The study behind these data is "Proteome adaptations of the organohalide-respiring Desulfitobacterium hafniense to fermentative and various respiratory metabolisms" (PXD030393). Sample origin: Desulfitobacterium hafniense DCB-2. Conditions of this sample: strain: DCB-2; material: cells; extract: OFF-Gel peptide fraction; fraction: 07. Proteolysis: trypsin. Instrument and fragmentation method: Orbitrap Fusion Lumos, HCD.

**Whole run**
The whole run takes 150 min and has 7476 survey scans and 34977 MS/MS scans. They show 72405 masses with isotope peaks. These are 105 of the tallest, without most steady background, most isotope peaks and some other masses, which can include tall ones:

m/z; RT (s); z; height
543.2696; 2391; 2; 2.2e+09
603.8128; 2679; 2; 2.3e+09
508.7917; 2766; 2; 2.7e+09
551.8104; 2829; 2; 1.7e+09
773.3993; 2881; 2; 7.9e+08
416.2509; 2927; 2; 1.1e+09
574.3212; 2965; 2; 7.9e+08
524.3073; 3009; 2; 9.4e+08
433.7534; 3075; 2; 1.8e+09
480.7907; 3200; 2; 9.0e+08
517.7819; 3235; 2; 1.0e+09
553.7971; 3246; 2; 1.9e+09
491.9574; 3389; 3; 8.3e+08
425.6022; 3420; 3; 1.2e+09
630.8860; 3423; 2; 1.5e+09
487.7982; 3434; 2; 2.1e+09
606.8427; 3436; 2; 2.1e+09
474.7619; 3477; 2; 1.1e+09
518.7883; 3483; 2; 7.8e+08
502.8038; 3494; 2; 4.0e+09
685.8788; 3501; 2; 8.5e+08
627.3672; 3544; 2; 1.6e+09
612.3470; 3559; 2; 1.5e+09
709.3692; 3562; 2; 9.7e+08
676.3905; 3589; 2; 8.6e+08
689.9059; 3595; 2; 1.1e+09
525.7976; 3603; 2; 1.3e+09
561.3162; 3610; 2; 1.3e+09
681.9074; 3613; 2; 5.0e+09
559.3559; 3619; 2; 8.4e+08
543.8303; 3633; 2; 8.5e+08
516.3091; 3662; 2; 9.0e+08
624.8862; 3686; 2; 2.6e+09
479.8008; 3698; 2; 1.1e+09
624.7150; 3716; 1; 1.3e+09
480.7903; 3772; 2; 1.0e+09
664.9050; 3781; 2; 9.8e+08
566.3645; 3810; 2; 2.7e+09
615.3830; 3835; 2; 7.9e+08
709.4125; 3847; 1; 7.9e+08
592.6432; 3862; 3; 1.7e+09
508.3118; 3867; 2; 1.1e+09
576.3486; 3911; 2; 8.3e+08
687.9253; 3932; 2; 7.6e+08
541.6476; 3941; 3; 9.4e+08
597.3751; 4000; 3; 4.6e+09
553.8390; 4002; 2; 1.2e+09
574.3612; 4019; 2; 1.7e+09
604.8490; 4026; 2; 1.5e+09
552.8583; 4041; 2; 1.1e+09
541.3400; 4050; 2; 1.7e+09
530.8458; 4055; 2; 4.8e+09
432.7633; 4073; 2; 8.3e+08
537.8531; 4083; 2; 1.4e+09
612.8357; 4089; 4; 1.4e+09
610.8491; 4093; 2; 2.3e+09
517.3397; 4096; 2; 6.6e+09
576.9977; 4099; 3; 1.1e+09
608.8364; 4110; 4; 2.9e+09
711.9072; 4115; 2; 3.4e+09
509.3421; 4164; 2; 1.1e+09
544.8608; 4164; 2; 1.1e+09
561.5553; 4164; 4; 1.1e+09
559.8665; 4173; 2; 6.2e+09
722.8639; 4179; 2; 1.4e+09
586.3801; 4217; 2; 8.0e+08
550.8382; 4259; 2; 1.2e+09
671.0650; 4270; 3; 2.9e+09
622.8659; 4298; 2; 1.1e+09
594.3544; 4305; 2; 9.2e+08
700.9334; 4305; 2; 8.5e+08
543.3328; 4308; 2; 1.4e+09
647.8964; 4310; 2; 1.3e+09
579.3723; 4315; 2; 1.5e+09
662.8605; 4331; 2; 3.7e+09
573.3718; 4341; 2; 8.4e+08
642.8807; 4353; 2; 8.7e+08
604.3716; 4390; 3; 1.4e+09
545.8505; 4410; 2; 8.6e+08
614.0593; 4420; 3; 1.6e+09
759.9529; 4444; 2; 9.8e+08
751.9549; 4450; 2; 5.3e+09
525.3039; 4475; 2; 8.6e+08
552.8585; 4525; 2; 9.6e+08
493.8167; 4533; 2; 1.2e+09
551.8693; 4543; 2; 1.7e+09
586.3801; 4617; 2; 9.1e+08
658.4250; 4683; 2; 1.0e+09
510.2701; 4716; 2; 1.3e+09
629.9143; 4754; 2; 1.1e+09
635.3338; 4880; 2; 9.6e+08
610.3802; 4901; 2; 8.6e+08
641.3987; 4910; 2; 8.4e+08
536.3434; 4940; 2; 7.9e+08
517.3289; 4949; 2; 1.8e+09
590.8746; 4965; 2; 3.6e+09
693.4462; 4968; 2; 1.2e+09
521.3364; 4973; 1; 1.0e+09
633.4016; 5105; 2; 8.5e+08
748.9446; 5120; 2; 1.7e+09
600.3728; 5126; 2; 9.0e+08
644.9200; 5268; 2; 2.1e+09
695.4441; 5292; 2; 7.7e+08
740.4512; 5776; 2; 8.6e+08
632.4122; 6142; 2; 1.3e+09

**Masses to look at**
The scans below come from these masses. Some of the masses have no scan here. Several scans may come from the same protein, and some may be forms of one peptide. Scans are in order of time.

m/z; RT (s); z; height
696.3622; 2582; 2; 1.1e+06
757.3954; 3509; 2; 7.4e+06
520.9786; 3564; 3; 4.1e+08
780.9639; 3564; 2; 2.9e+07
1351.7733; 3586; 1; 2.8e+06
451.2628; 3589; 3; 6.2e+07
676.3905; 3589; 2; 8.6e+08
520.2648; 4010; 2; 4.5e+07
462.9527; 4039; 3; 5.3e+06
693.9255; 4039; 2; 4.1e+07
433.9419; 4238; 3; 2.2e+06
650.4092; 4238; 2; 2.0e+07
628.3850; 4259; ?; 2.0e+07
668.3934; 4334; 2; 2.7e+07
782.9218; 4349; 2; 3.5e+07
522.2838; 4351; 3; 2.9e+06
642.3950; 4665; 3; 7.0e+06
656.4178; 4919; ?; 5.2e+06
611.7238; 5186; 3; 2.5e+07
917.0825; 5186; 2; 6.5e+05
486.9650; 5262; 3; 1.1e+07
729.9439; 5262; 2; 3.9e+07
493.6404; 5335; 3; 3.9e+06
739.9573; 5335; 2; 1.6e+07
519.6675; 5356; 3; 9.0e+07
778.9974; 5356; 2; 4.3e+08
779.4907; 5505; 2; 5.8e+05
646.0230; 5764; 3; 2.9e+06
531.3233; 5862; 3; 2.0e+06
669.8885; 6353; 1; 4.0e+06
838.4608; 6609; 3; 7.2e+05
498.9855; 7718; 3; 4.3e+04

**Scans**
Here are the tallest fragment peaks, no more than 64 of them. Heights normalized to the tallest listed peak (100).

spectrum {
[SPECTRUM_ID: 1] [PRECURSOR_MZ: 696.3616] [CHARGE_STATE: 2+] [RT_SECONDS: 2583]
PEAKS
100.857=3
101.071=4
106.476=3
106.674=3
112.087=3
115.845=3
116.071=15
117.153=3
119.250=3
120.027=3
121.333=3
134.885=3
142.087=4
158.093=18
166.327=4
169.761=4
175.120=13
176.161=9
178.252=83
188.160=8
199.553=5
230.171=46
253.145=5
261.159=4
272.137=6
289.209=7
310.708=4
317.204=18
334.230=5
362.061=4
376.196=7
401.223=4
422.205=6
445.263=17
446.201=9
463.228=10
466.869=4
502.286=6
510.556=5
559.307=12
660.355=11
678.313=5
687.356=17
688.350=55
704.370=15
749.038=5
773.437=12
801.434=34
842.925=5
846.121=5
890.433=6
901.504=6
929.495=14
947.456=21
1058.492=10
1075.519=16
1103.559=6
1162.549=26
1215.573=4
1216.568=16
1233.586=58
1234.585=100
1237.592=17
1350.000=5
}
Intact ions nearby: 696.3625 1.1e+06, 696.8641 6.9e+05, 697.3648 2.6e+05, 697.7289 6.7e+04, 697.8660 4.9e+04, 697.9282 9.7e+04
Assignment: [TMT6plex]-SQGGELQSSGGR (0.99)
Source protein: Phosphoribosylamine--glycine ligase (purD, B8FP07)
Fragment ions: {"b5": 688.35, "cleaved tag": 230.17, "b6": 801.43, "y10": 947.46, "b1": 317.20, "y1-NH3": 158.09, "precursor-H2O 2+": 687.36, "b2": 445.26, "y11": 1075.52, "y7": 704.37, "b7": 929.50, "y1": 175.12, "a6": 773.44, "b4": 559.31, "a5": 660.36, "y11-NH3": 1058.49, "y5": 463.23, "y5-NH3": 446.20, "a1": 289.21, "y4": 376.20, "a7": 901.50, "b3": 502.29, "b9": 1103.56, "y3-NH3": 272.14, "y9": 890.43, "imm(Q)": 101.07, "imm(R-NH3)": 112.09}

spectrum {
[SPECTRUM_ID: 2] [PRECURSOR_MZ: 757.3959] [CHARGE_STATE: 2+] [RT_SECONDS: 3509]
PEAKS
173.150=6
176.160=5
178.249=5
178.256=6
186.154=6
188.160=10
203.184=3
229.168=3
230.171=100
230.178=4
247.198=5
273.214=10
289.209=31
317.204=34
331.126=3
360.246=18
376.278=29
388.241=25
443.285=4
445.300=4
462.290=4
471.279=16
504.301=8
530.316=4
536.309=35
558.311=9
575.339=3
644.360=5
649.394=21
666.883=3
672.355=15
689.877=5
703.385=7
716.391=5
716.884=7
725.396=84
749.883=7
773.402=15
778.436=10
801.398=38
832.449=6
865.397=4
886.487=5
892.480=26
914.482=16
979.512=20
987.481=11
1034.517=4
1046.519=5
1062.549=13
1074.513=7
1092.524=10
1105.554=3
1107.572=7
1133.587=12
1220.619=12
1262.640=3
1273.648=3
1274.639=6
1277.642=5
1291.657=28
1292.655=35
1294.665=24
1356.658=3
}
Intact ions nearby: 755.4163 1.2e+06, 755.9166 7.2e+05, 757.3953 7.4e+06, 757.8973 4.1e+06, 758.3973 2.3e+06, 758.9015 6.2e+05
Assignment: [TMT6plex]-SAM[Oxidation]SNELC[Carbamidomethyl]K[TMT6plex] (0.99)
Source protein: Cyclic nucleotide-binding protein (Dhaf_0702, B8FVY0)
Fragment ions: {"cleaved tag": 230.17, "precursor-CH4SO 2+": 725.40, "b6-CH4SO": 801.40, "y2": 536.31, "b1": 317.20, "a1": 289.21, "y1": 376.28, "y5": 892.48, "b2": 388.24, "y3": 649.39, "y6": 979.51, "a2": 360.25, "b7-CH4SO": 914.48, "b3-CH4SO": 471.28, "b5-CH4SO": 672.36, "y7-CH4SO": 1062.55, "y8-CH4SO": 1133.59, "y4": 778.44, "b4-CH4SO": 558.31, "b8-CH4SO": 1074.51, "b6": 865.40, "int. SNE": 331.13}

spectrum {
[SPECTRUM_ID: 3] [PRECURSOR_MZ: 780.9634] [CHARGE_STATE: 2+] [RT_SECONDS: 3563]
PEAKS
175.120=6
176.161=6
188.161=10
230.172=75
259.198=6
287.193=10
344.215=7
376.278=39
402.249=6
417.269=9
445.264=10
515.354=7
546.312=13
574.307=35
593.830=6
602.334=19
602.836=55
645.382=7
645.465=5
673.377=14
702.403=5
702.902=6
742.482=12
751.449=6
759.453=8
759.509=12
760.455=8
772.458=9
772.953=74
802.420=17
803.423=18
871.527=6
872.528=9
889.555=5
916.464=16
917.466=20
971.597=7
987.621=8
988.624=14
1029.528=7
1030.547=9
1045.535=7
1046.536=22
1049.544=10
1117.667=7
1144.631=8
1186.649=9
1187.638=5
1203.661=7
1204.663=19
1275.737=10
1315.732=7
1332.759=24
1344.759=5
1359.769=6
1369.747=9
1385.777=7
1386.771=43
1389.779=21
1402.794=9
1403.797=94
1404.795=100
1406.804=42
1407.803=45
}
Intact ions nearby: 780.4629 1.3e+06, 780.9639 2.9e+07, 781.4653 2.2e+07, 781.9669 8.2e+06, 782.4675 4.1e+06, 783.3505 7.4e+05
Assignment: [TMT6plex]-GGTEVENLRK[TMT6plex] (0.99)
Source protein: Small ribosomal subunit protein uS3 (rpsC, B8G1X2)
Fragment ions: {"cleaved tag": 230.17, "y1": 376.28, "b4": 574.31, "b6 13C": 803.42, "b6": 802.42, "b7": 916.46, "b5": 673.38, "a4": 546.31, "y4-NH3": 742.48, "y4": 759.51, "b1": 287.19, "b3": 445.26, "precursor-NH3 2+": 772.46, "a3": 417.27, "y6": 987.62, "y2-NH3": 515.35, "a5": 645.38, "b2": 344.22, "a1": 259.20, "y5-NH3": 871.53, "y3": 645.47}

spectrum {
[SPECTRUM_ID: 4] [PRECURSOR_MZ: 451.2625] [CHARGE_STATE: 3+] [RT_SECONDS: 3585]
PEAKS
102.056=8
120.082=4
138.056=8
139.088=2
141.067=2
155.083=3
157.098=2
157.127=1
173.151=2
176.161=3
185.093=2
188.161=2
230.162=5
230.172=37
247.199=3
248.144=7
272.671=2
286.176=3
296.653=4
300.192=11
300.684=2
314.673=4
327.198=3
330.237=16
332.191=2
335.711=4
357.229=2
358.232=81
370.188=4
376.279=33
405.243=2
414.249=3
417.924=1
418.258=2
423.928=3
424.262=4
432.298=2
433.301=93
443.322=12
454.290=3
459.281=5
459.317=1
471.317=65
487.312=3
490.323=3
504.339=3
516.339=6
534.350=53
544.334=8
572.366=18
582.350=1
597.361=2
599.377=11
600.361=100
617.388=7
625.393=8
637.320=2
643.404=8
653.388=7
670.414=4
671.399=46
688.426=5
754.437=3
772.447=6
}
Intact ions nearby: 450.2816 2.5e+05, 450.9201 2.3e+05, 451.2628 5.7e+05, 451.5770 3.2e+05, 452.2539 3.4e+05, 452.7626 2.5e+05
Assignment: [TMT6plex]-QLEAM[Oxidation]TGK[TMT6plex] (0.99)
Source protein: Small ribosomal subunit protein uS3 (rpsC, B8G1X2)
Fragment ions: {"b3": 600.36, "y2": 433.30, "b1": 358.23, "b2": 471.32, "y3": 534.35, "b4": 671.40, "cleaved tag": 230.17, "y1": 376.28, "a3": 572.37, "a1": 330.24, "a2": 443.32, "a4": 643.40, "imm(E)": 102.06, "y4-CH4SO": 617.39, "b4-H2O": 653.39, "y3-H2O": 516.34, "y5-CH4SO": 688.43, "b5-CH4SO": 754.44, "b2-NH3": 454.29, "y4-H2O 2+": 332.19, "b3-H2O": 582.35}

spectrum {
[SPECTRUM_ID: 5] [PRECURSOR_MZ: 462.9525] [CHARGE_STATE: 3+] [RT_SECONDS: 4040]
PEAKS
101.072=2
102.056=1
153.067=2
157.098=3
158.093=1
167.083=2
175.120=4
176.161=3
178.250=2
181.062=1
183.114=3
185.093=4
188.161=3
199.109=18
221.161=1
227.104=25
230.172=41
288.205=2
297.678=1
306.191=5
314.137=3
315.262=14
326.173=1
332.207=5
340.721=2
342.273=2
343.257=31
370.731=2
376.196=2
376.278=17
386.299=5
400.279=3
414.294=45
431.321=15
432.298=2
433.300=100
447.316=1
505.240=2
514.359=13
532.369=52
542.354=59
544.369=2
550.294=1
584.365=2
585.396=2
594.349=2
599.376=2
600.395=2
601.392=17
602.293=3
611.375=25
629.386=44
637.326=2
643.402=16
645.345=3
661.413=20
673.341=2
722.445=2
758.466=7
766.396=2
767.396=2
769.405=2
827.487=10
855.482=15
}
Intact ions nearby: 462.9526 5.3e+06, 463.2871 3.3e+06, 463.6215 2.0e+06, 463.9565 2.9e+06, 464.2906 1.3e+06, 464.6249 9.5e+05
Assignment: [TMT6plex]-IAQSPEVGK[TMT6plex] (0.99)
Source protein: Phosphoribosylamine--glycine ligase (purD, B8FP07)
Fragment ions: {"y2": 433.30, "b3": 542.35, "y3": 532.37, "b2": 414.29, "b4": 629.39, "cleaved tag": 230.17, "b1": 343.26, "int. PE": 227.10, "b4-H2O": 611.38, "y4": 661.41, "int. PE-CO": 199.11, "y1": 376.28, "a4": 601.39, "y4-H2O": 643.40, "b6": 855.48, "a1": 315.26, "a3": 514.36, "y6-H2O": 827.49, "y5": 758.47, "a2": 386.30, "int. SP": 185.09, "int. VG": 157.10, "int. SPE": 314.14, "imm(Q)": 101.07, "y5-H2O 2+": 370.73, "int. SP-H2O": 167.08, "int. PEV": 326.17, "imm(E)": 102.06}

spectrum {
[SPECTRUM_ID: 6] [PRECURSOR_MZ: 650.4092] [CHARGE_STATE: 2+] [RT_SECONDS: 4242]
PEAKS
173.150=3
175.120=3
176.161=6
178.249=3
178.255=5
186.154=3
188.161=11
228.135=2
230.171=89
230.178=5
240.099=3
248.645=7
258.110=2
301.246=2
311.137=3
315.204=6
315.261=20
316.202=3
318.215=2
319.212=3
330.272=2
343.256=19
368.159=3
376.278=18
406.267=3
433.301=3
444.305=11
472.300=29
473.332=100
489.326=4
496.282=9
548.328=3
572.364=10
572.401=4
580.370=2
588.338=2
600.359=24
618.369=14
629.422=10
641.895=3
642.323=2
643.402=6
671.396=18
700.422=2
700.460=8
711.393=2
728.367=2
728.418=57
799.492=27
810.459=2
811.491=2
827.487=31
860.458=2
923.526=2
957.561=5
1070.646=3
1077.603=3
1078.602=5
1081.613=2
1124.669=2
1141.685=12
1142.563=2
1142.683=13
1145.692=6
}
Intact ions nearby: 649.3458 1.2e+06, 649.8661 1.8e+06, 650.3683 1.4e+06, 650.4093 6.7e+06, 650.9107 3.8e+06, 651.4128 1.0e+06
Assignment: [TMT6plex]-LQ[Deamidated]QAGVPK[TMT6plex] (0.98)
Source protein: Small ribosomal subunit protein uS3 (rpsC, B8G1X2)
Fragment ions: {"y2": 473.33, "cleaved tag": 230.17, "b5": 728.42, "b6": 827.49, "b2": 472.30, "a6": 799.49, "b3": 600.36, "a1": 315.26, "b1": 343.26, "b4": 671.40, "y1": 376.28, "a2": 444.31, "y4": 629.42, "a3": 572.36, "y5": 700.46, "a4": 643.40, "y7": 957.56, "y3": 572.40, "precursor-NH3 2+": 641.90, "int. Q[Deamidated]Q": 258.11, "y6-NH3": 811.49, "b6-NH3": 810.46, "b5-NH3": 711.39, "int. AGV": 228.14, "a5": 700.42}

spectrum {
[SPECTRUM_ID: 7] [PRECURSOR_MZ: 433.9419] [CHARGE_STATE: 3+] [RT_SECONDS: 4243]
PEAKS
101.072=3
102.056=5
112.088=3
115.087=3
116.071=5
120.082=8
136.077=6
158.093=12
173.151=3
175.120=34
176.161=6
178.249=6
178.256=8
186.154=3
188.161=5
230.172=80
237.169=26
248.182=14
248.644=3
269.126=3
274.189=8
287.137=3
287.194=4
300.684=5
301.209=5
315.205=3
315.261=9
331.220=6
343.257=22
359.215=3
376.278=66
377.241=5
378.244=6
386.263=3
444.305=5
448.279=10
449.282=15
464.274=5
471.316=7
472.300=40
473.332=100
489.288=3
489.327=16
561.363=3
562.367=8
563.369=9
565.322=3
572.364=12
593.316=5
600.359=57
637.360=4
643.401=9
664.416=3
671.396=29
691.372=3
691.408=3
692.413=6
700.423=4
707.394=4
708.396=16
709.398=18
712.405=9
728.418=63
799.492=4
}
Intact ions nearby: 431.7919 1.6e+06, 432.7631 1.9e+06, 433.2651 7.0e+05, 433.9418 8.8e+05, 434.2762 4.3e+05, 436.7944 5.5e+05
Same neutral mass as scan 6, at another charge and at about the same time. Shared peaks include that scan's b1, b2, b3, b4, b5, y1 and y2.
Assignment: [TMT6plex]-LQ[Deamidated]QAGVPK[TMT6plex] (0.75); [TMT6plex]-LQQ[Deamidated]AGVPK[TMT6plex] (0.20)
Positional isomers that this scan does not fully resolve.
Source protein: Small ribosomal subunit protein uS3 (rpsC, B8G1X2)
Fragment ions, taking the likeliest candidate: {"y2": 473.33, "cleaved tag": 230.17, "y1": 376.28, "b5": 728.42, "b3": 600.36, "b2": 472.30, "b4": 671.40, "y2 2+": 237.17, "b1": 343.26, "a3": 572.36, "a4": 643.40, "a1": 315.26, "a2": 444.31, "a5": 700.42, "imm(Q)": 101.07}

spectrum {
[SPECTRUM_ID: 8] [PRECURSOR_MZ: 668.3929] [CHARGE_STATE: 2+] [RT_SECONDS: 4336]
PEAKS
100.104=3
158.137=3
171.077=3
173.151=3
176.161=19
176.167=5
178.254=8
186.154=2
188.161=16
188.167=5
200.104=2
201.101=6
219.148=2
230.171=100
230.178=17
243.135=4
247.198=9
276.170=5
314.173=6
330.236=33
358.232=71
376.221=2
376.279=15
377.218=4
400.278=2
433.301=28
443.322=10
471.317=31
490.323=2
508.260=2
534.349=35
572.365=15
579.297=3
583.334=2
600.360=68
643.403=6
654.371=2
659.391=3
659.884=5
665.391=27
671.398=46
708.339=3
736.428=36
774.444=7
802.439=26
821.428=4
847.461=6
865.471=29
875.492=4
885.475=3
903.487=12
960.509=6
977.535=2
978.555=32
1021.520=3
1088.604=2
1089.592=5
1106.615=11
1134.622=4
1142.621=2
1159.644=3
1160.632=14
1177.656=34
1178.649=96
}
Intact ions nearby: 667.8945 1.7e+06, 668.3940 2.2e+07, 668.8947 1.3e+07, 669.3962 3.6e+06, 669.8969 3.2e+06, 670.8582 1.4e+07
Relative to scan 4, this peptide measures about 15.99 Da lighter. The peaks in common include scan 4's b1, b2, b3, b4, y1, y2 and y3.
Assignment: [TMT6plex]-QLEAMTGK[TMT6plex] (0.99)
Source protein: Small ribosomal subunit protein uS3 (rpsC, B8G1X2)
Fragment ions: {"cleaved tag": 230.17, "b1": 358.23, "b3": 600.36, "b4": 671.40, "y5": 736.43, "y3": 534.35, "a1": 330.24, "y7": 978.56, "b2": 471.32, "y6": 865.47, "y2": 433.30, "y4": 665.39, "b5": 802.44, "a3": 572.37, "y1": 376.28, "b6": 903.49, "a2": 443.32, "a5": 774.44, "y6-H2O": 847.46, "a4": 643.40, "int. LEA": 314.17, "b7": 960.51, "precursor-NH3 2+": 659.88, "int. LE": 243.14, "a6": 875.49, "precursor-H2O 2+": 659.39, "b6-H2O": 885.48, "b3-NH3": 583.33, "b4-NH3": 654.37}

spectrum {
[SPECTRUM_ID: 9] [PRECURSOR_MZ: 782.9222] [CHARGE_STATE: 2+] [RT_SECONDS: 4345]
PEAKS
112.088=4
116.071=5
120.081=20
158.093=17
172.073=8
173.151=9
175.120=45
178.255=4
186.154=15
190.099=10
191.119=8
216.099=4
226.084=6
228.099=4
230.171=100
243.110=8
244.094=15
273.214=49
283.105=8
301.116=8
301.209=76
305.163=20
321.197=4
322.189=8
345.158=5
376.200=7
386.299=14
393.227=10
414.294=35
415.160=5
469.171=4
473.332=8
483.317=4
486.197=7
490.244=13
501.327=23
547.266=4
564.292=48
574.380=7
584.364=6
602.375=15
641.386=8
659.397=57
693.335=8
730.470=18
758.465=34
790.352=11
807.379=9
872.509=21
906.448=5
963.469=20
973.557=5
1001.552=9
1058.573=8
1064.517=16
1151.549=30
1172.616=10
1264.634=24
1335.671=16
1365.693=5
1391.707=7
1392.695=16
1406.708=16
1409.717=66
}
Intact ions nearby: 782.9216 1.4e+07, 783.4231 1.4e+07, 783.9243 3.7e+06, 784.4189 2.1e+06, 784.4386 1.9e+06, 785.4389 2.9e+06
Assignment: [TMT6plex]-ALSTGVNEGNAFR (0.99)
Source protein: Uncharacterized protein (Dhaf_0247, B8G0P6)
Fragment ions: {"cleaved tag": 230.17, "b1": 301.21, "b5": 659.40, "a1": 273.21, "y5": 564.29, "y1": 175.12, "b2": 414.29, "b6": 758.47, "y11": 1151.55, "y12": 1264.63, "b3": 501.33, "b7": 872.51, "imm(F)": 120.08, "y9": 963.47, "y2-NH3": 305.16, "a6": 730.47, "y1-NH3": 158.09, "y10": 1064.52, "b4": 602.38, "int. NE": 244.09, "a2": 386.30, "y4-NH3": 490.24, "y7-NH3": 790.35, "b10": 1172.62, "y3": 393.23, "b8": 1001.55, "y7": 807.38, "y2": 322.19, "a3": 473.33, "int. NEG": 301.12, "b5-H2O": 641.39, "int. NEG-H2O": 283.11, "y6": 693.34, "b9": 1058.57, "int. GNA": 243.11, "int. GN": 172.07, "a4": 574.38, "y3-NH3": 376.20, "int. NE-H2O": 226.08, "b4-H2O": 584.36, "a8": 973.56, "y8": 906.45, "int. NEGN": 415.16, "int. NE-CO": 216.10, "y5-NH3": 547.27, "b3-H2O": 483.32, "imm(R-NH3)": 112.09}

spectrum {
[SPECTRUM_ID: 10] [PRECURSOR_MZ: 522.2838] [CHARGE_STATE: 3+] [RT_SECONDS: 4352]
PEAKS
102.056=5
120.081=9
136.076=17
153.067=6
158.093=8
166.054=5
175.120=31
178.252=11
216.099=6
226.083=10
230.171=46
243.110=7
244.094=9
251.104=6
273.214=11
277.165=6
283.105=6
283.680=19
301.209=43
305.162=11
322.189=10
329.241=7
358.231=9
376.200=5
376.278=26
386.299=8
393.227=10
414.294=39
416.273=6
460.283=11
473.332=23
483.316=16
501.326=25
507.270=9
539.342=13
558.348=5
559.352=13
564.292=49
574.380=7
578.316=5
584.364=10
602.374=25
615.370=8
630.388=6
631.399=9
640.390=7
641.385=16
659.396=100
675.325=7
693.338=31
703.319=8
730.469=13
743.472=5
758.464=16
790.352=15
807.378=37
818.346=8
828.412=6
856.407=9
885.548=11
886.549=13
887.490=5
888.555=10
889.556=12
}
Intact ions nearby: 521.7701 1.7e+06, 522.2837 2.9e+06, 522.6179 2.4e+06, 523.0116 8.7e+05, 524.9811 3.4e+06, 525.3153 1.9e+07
Same neutral mass as scan 9, at another charge and at about the same time. Recurring here: that scan's b5, b6, y1, y2, y3, y5, y6 and y7.
Assignment: [TMT6plex]-ALSTGVNEGNAFR (0.99)
Source protein: Uncharacterized protein (Dhaf_0247, B8G0P6)
Fragment ions: {"b5": 659.40, "y5": 564.29, "cleaved tag": 230.17, "b1": 301.21, "b2": 414.29, "y7": 807.38, "y1": 175.12, "y6": 693.34, "b3": 501.33, "b4": 602.37, "a3": 473.33, "b5-H2O": 641.39, "b3-H2O": 483.32, "b6": 758.46, "y7-NH3": 790.35, "a6": 730.47, "y2-NH3": 305.16, "a1": 273.21, "y3": 393.23, "int. NE-H2O": 226.08, "y2": 322.19, "b4-H2O": 584.36, "a5": 631.40, "y4": 507.27, "imm(F)": 120.08, "int. NE": 244.09, "y1-NH3": 158.09, "a2": 386.30, "a4": 574.38, "int. GNA": 243.11, "y6-H2O": 675.33, "int. NE-CO": 216.10, "imm(E)": 102.06, "y3-NH3": 376.20}

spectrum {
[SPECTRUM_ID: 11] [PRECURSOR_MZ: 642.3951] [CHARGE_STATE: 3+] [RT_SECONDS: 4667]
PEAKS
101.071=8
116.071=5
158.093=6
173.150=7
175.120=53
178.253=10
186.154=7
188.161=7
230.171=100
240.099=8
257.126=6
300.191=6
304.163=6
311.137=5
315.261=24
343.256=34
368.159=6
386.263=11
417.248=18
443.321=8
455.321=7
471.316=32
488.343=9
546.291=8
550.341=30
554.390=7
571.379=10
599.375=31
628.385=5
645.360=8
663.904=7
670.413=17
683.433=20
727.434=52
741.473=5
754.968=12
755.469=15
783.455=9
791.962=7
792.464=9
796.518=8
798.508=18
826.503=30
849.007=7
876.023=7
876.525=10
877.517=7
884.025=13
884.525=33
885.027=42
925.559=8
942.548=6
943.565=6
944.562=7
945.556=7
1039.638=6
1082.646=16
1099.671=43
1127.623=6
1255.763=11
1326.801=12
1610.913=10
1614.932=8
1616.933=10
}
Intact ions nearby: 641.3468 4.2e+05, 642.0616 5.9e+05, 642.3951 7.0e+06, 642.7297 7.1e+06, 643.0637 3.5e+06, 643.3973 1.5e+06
Assignment: [TMT6plex]-LQQAGVPK[TMT6plex]VEIER (0.99)
Source protein: Small ribosomal subunit protein uS3 (rpsC, B8G1X2)
Fragment ions: {"cleaved tag": 230.17, "y1": 175.12, "b5": 727.43, "y7": 1099.67, "b1": 343.26, "b2": 471.32, "b3": 599.38, "y7 2+": 550.34, "b6": 826.50, "a1": 315.26, "int. PK[TMT6plex]VE": 683.43, "a6": 798.51, "y3": 417.25, "b4": 670.41, "y7-NH3": 1082.65, "b10 2+ 13C": 755.47, "b10 2+": 754.97, "y10": 1326.80, "y9": 1255.76, "a3": 571.38, "b12 2+ 13C": 876.53, "y12-NH3 2+": 783.46, "y12 2+ 13C": 792.46, "int. PK[TMT6plex]VEI": 796.52, "int. PK[TMT6plex]VEIE": 925.56, "imm(Q)": 101.07, "y4": 546.29, "y5": 645.36, "a2": 443.32, "int. VPK[TMT6plex]": 554.39, "y12 2+": 791.96, "int. PK[TMT6plex]": 455.32, "b12 2+": 876.02, "y10 2+": 663.90, "y2": 304.16, "int. QQ": 257.13, "y1-NH3": 158.09, "y9 2+": 628.39}

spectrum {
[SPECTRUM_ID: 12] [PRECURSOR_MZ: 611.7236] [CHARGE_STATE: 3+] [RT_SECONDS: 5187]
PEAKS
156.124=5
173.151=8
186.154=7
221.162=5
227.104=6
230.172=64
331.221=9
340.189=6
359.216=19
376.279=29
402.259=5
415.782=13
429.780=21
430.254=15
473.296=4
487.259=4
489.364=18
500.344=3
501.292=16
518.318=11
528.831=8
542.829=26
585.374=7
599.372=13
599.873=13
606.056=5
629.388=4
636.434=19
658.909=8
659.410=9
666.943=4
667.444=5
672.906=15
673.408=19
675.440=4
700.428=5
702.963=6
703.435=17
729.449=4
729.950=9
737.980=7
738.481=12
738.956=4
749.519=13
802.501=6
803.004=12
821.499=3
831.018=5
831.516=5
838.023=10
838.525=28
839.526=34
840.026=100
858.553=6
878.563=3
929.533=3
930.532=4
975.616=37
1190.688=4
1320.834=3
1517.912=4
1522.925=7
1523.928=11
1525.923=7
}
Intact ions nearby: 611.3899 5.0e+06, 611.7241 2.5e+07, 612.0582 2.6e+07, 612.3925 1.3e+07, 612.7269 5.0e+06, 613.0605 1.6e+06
Assignment: [TMT6plex]-EAAK[TMT6plex]PELFIK[TMT6plex] (0.99)
Source protein: Uncharacterized protein (Dhaf_0247, B8G0P6)
Fragment ions: {"cleaved tag": 230.17, "y6": 975.62, "y1": 376.28, "b6 2+": 542.83, "b4 2+": 429.78, "b8 2+ 13C": 673.41, "b1": 359.22, "y3": 636.43, "y2": 489.36, "b3": 501.29, "b8 2+": 672.91, "b2": 430.25, "b7 2+ 13C": 599.87, "b7 2+": 599.37, "y4": 749.52, "y9 2+ 13C": 738.48, "a1": 331.22, "y9 2+": 737.98, "b4": 858.55, "int. PEL": 340.19, "precursor-NH3 3+": 606.06, "y7 2+ 13C": 667.44, "a2": 402.26, "b9 2+": 729.45, "int. PELF": 487.26, "y7 2+": 666.94, "a3": 473.30, "int. AAK[TMT6plex]": 500.34, "y5": 878.56}

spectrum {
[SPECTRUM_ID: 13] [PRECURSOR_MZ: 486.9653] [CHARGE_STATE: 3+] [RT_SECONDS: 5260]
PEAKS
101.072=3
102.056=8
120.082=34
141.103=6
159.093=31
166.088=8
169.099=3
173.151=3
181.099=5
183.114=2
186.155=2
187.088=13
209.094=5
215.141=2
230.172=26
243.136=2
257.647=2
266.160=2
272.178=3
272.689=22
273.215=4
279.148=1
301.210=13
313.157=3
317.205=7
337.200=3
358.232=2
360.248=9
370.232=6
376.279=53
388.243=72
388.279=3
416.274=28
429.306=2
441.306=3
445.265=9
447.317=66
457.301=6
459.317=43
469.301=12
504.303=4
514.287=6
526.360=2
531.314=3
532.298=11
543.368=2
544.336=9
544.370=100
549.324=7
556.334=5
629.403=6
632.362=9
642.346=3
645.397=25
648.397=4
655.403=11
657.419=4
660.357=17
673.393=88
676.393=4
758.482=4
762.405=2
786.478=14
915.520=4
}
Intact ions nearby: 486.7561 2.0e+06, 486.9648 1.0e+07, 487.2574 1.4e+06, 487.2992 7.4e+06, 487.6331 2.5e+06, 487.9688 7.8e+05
Assignment: [TMT6plex]-ASVWIEPAK[TMT6plex] (0.99)
Source protein: Uncharacterized protein (Dhaf_0247, B8G0P6)
Fragment ions: {"y3": 544.37, "b4": 673.39, "b2": 388.24, "y2": 447.32, "y1": 376.28, "a3": 459.32, "imm(W)": 159.09, "cleaved tag": 230.17, "a4": 645.40, "y3 2+": 272.69, "b5": 786.48, "b1": 301.21, "b3-H2O": 469.30, "y4-H2O": 655.40, "a2": 360.25, "imm(E)": 102.06, "int. PA-CO": 141.10, "b2-H2O": 370.23, "a1": 273.22, "b6": 915.52, "a5": 758.48, "int. PA": 169.10, "int. IE": 243.14, "int. IE-CO": 215.14, "y3-H2O": 526.36, "y2-H2O": 429.31}

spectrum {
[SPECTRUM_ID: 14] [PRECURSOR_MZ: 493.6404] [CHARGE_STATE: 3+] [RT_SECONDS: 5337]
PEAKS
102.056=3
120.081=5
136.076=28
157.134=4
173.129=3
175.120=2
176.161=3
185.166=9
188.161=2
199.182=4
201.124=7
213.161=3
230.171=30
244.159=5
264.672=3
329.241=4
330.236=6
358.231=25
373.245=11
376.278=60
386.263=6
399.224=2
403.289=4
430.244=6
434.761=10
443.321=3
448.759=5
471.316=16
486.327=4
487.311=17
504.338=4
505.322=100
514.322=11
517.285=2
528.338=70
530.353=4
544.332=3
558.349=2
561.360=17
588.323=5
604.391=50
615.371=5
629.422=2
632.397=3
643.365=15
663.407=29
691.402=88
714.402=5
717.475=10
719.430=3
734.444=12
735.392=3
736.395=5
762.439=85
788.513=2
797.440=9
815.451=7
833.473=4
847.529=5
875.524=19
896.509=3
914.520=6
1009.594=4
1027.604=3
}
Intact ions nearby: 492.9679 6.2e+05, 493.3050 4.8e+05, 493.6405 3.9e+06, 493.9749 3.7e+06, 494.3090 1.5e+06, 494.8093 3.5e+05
Assignment: [TMT6plex]-QLGYALVEK[TMT6plex] (0.99)
Source protein: Phosphoribosylamine--glycine ligase (purD, B8FP07)
Fragment ions: {"y2": 505.32, "b4": 691.40, "b5": 762.44, "b3": 528.34, "y1": 376.28, "y3": 604.39, "cleaved tag": 230.17, "a4": 663.41, "imm(Y)": 136.08, "b1": 358.23, "b6": 875.52, "y2-H2O": 487.31, "b2": 471.32, "a5": 734.44, "y4": 717.48, "int. LV-CO": 185.17, "a1": 330.24, "y2-H2O 2+": 244.16, "a6": 847.53, "a2": 443.32, "int. LV": 213.16, "imm(E)": 102.06, "y5": 788.51}

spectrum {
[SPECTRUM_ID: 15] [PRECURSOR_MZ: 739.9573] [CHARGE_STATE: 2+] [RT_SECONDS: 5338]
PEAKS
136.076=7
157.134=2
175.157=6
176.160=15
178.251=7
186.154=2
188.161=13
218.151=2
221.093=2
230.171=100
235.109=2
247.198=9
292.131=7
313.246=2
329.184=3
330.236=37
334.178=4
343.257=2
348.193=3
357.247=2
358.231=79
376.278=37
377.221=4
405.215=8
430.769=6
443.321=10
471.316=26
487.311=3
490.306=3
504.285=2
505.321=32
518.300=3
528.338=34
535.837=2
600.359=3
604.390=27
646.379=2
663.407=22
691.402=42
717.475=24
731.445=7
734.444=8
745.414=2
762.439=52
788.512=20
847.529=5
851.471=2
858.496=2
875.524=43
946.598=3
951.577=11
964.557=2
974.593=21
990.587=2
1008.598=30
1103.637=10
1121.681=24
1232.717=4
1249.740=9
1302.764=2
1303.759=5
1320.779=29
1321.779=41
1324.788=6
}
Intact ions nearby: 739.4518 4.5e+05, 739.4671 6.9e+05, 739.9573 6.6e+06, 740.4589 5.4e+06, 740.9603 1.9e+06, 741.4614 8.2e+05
The same neutral mass as scan 14, at another charge and at about the same time. Shared peaks include scan 14's b4, b5, b6, y1, y2, y3, y4 and y5.
Assignment: [TMT6plex]-QLGYALVEK[TMT6plex] (0.99)
Source protein: Phosphoribosylamine--glycine ligase (purD, B8FP07)
Fragment ions: {"cleaved tag": 230.17, "b1": 358.23, "b5": 762.44, "b6": 875.52, "b4": 691.40, "a1": 330.24, "y1": 376.28, "b3": 528.34, "y2": 505.32, "y7": 1008.60, "y3": 604.39, "b2": 471.32, "y8": 1121.68, "y4": 717.48, "a4": 663.41, "b7": 974.59, "y5": 788.51, "y6": 951.58, "b8": 1103.64, "a2": 443.32, "int. LGYA": 405.22, "a5": 734.44, "int. GYA": 292.13, "precursor-NH3 2+": 731.45, "imm(Y)": 136.08, "a6": 847.53, "int. LGY": 334.18, "a7": 946.60, "y2-H2O": 487.31, "int. YAL": 348.19, "b5-NH3": 745.41, "int. GY": 221.09, "int. YA": 235.11, "b6-NH3": 858.50, "y7-H2O": 990.59}

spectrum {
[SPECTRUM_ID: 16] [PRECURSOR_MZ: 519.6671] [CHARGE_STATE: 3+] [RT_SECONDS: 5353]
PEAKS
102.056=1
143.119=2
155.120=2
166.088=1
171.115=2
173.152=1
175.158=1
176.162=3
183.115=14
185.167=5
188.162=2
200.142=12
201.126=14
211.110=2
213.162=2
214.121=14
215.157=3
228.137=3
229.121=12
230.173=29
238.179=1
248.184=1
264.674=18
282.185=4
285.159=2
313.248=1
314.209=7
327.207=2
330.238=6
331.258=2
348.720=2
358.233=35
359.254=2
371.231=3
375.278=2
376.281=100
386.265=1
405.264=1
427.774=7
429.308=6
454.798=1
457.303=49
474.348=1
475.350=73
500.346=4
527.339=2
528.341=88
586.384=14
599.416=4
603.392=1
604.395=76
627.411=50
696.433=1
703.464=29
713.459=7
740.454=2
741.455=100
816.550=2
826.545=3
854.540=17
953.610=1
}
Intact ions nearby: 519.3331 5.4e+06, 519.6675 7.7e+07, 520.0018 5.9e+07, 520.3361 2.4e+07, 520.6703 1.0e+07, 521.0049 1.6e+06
Assignment: [TMT6plex]-QVAVNIVEVK[TMT6plex] (0.99)
Source protein: Small ribosomal subunit protein uS3 (rpsC, B8G1X2)
Fragment ions: {"y1": 376.28, "b5": 741.46, "b3": 528.34, "y3": 604.40, "y2": 475.35, "b4": 627.41, "b2": 457.30, "b1": 358.23, "cleaved tag": 230.17, "y4": 703.46, "b6": 854.54, "int. VE-CO": 201.13, "int. VN": 214.12, "y3-H2O": 586.38, "int. NI-CO": 200.14, "int. VE": 229.12, "a5": 713.46, "a2": 429.31, "a1": 330.24, "int. IV-CO": 185.17, "a3": 500.35, "a4": 599.42, "a6": 826.55, "int. NI": 228.14, "int. IV": 213.16, "y5": 816.55, "int. AVN": 285.16, "y1-NH3": 359.25, "int. VE-H2O": 211.11, "int. VA-CO": 143.12, "int. VA": 171.12, "int. VNI": 327.21, "imm(E)": 102.06, "y2 2+": 238.18, "b7": 953.61}

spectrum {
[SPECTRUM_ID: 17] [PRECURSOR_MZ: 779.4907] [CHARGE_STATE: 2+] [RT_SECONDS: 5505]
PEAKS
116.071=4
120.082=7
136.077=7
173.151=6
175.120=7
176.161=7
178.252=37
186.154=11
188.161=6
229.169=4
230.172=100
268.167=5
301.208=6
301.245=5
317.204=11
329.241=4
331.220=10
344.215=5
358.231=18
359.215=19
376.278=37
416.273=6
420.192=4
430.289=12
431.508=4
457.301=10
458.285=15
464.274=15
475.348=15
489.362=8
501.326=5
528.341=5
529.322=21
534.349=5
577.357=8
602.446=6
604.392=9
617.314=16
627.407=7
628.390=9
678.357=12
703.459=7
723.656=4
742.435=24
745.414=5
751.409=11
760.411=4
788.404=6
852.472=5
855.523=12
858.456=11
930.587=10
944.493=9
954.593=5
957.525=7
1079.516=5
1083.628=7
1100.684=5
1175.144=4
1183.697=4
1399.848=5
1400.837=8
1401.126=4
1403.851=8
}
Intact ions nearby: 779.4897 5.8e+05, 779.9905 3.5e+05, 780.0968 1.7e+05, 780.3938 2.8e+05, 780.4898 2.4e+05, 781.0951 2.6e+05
Relative to scan 16, this peptide measures about 0.99 Da heavier. Shared peaks include that scan's y1, y2, y3 and y4. Moved by the same mass: that scan's b1 to 359.22, b2 to 458.29, b3 to 529.32, b4 to 628.39, b5 to 742.44.
Assignment: [TMT6plex]-Q[Deamidated]VAVNIVEVK[TMT6plex] (0.98)
Source protein: Small ribosomal subunit protein uS3 (rpsC, B8G1X2)
Fragment ions: {"cleaved tag": 230.17, "y1": 376.28, "b5": 742.44, "b3": 529.32, "b1": 359.22, "b2": 458.29, "y2": 475.35, "a2": 430.29, "b6": 855.52, "a1": 331.22, "y6": 930.59, "y3": 604.39, "b4": 628.39, "y4": 703.46, "b8": 1083.63, "b7": 954.59, "a3": 501.33}

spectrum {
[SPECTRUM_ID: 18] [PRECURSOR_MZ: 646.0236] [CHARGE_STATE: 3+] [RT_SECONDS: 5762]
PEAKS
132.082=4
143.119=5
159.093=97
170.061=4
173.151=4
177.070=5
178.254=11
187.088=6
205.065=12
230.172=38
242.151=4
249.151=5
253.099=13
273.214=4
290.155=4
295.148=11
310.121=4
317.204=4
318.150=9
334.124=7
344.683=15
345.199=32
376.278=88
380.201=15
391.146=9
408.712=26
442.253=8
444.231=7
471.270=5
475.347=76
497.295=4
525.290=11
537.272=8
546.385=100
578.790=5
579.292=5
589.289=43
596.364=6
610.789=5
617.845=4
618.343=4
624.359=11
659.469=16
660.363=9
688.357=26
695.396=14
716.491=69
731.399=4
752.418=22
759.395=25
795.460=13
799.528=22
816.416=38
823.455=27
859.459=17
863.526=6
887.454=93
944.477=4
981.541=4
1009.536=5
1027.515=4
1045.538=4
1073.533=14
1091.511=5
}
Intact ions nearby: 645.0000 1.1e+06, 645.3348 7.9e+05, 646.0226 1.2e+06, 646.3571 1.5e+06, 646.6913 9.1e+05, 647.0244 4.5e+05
Assignment: [TMT6plex]-DPM[Oxidation]VAGAWM[Oxidation]GLAVK[TMT6plex] (0.99)
Source protein: Uncharacterized protein (Dhaf_0247, B8G0P6)
Fragment ions: {"y3": 546.39, "imm(W)": 159.09, "b7": 887.45, "y1": 376.28, "y2": 475.35, "y5": 716.49, "b3": 589.29, "b6": 816.42, "cleaved tag": 230.17, "b1": 345.20, "b7-CH4SO": 823.46, "b4": 688.36, "b5": 759.40, "y6-CH4SO": 799.53, "b6-CH4SO": 752.42, "a7": 859.46, "y4": 659.47, "b5-CH4SO": 695.40, "b8": 1073.53, "int. M[Oxidation]G": 205.07, "b4-CH4SO": 624.36, "b3-CH4SO": 525.29, "a4": 660.36, "int. WM[Oxidation]G": 391.15, "int. M[Oxidation]VA": 318.15, "b2": 442.25, "int. WM[Oxidation]": 334.12, "y6": 863.53, "int. M[Oxidation]G-CO": 177.07, "b8-CH4SO": 1009.54, "a1": 317.20, "a8": 1045.54, "int. GLA": 242.15, "a5": 731.40}

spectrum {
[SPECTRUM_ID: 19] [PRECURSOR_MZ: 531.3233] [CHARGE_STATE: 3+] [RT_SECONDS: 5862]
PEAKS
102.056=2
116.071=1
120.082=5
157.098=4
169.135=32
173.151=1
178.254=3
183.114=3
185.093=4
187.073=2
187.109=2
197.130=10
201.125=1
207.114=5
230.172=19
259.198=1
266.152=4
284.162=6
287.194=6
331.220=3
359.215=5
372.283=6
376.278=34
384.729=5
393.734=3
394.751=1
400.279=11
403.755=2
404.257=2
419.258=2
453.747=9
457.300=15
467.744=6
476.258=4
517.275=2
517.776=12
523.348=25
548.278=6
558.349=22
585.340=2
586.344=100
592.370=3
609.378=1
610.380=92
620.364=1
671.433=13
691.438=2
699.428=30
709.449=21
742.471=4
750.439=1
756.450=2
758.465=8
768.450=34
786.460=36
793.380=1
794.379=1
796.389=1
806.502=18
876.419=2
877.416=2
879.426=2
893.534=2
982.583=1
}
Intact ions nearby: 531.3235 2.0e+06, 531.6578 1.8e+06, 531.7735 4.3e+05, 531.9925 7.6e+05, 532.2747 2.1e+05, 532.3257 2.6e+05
Assignment: unidentified

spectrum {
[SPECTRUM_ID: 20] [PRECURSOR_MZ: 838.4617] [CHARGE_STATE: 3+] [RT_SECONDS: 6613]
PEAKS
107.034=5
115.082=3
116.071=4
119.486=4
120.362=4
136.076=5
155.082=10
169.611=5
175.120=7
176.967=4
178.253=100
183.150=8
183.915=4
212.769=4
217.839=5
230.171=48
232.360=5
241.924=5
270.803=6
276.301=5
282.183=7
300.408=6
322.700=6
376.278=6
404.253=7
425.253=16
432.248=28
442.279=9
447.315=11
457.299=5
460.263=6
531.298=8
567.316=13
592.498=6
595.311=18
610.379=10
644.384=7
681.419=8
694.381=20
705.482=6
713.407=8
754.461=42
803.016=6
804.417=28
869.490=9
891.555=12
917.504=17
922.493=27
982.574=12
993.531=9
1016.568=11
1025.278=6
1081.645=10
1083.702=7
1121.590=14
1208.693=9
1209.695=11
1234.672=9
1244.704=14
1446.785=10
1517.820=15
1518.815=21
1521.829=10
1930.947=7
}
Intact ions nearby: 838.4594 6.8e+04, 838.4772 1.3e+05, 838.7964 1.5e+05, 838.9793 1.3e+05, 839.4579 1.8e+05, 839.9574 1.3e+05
Assignment: [TMT6plex]-ETALC[Carbamidomethyl]IVM[Oxidation]AAPGYPLAYAK[TMT6plex] (0.99)
Source protein: Phosphoribosylamine--glycine ligase (purD, B8FP07)
Fragment ions: {"cleaved tag": 230.17, "b5": 804.42, "b6": 917.50, "y6": 891.56, "b7": 1016.57, "y2": 447.32, "y9 13C": 1209.70, "y3": 610.38, "y9": 1208.69, "b3": 531.30, "y4": 681.42, "b4": 644.38, "y1": 376.28, "b2": 460.26, "imm(Y)": 136.08}

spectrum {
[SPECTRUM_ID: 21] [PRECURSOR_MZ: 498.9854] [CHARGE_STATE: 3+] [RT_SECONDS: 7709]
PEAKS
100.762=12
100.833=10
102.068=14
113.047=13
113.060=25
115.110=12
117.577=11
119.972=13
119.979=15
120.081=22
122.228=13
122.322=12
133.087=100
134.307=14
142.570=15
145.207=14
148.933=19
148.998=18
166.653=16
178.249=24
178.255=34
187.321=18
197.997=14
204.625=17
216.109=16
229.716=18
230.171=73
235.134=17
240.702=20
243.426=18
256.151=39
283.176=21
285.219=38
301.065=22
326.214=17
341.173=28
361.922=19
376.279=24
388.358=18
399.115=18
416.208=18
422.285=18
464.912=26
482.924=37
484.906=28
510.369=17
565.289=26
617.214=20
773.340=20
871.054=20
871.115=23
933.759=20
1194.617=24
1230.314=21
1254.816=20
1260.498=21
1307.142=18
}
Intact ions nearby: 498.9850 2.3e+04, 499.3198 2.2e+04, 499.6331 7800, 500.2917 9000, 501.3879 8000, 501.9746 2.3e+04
Assignment: unassigned

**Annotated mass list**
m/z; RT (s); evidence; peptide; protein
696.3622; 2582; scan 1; [TMT6plex]-SQGGELQSSGGR; purD
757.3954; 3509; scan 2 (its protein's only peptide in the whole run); [TMT6plex]-SAM[Oxidation]SNELC[Carbamidomethyl]K[TMT6plex]; Cyclic nucleotide-binding protein (B8FVY0) (rests on one peptide)
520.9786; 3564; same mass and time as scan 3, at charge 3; [TMT6plex]-GGTEVENLRK[TMT6plex]; rpsC
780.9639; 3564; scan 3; [TMT6plex]-GGTEVENLRK[TMT6plex]; rpsC
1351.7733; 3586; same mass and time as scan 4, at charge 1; [TMT6plex]-QLEAM[Oxidation]TGK[TMT6plex]; rpsC
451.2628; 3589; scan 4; [TMT6plex]-QLEAM[Oxidation]TGK[TMT6plex]; rpsC
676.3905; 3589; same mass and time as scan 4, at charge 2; [TMT6plex]-QLEAM[Oxidation]TGK[TMT6plex]; rpsC
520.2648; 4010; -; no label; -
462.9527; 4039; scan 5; [TMT6plex]-IAQSPEVGK[TMT6plex]; purD
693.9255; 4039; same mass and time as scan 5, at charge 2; [TMT6plex]-IAQSPEVGK[TMT6plex]; purD
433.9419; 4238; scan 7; [TMT6plex]-LQ[Deamidated]QAGVPK[TMT6plex] (site uncertain); rpsC
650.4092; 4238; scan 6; [TMT6plex]-LQ[Deamidated]QAGVPK[TMT6plex]; rpsC
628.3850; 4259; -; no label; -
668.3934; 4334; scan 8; [TMT6plex]-QLEAMTGK[TMT6plex]; rpsC
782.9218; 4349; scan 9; [TMT6plex]-ALSTGVNEGNAFR; Uncharacterized protein (B8G0P6)
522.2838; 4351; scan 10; [TMT6plex]-ALSTGVNEGNAFR; Uncharacterized protein (B8G0P6)
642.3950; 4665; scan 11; [TMT6plex]-LQQAGVPK[TMT6plex]VEIER; rpsC
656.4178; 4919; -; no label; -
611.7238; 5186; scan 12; [TMT6plex]-EAAK[TMT6plex]PELFIK[TMT6plex]; Uncharacterized protein (B8G0P6)
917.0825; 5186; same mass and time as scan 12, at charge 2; [TMT6plex]-EAAK[TMT6plex]PELFIK[TMT6plex]; Uncharacterized protein (B8G0P6)
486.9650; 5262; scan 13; [TMT6plex]-ASVWIEPAK[TMT6plex]; Uncharacterized protein (B8G0P6)
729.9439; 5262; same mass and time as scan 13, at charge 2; [TMT6plex]-ASVWIEPAK[TMT6plex]; Uncharacterized protein (B8G0P6)
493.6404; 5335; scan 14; [TMT6plex]-QLGYALVEK[TMT6plex]; purD
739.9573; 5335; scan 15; [TMT6plex]-QLGYALVEK[TMT6plex]; purD
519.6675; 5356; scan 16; [TMT6plex]-QVAVNIVEVK[TMT6plex]; rpsC
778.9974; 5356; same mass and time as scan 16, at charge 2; [TMT6plex]-QVAVNIVEVK[TMT6plex]; rpsC
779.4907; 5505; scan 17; [TMT6plex]-Q[Deamidated]VAVNIVEVK[TMT6plex]; rpsC
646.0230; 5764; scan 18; [TMT6plex]-DPM[Oxidation]VAGAWM[Oxidation]GLAVK[TMT6plex]; Uncharacterized protein (B8G0P6)
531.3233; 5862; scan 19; no label; -
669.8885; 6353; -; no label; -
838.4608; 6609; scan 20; [TMT6plex]-ETALC[Carbamidomethyl]IVM[Oxidation]AAPGYPLAYAK[TMT6plex]; purD
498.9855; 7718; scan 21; no label; -

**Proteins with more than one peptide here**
- Scans 1, 5, 14, 15 and 20: 4 peptides of Phosphoribosylamine--glycine ligase (purD, B8FP07). These scans cover residues 21-29, 325-343, 367-378 and 394-402 of its 419 residues.
- Scans 3, 4, 6, 7, 8, 11, 16 and 17: 5 peptides of Small ribosomal subunit protein uS3 (rpsC, B8G1X2). These scans cover residues 46-58 and 79-106 of its 219 residues.
- Scans 9, 10, 12, 13 and 18: 4 peptides of Uncharacterized protein (Dhaf_0247, B8G0P6). These scans cover residues 46-54, 165-174, 290-303 and 417-429 of its 489 residues.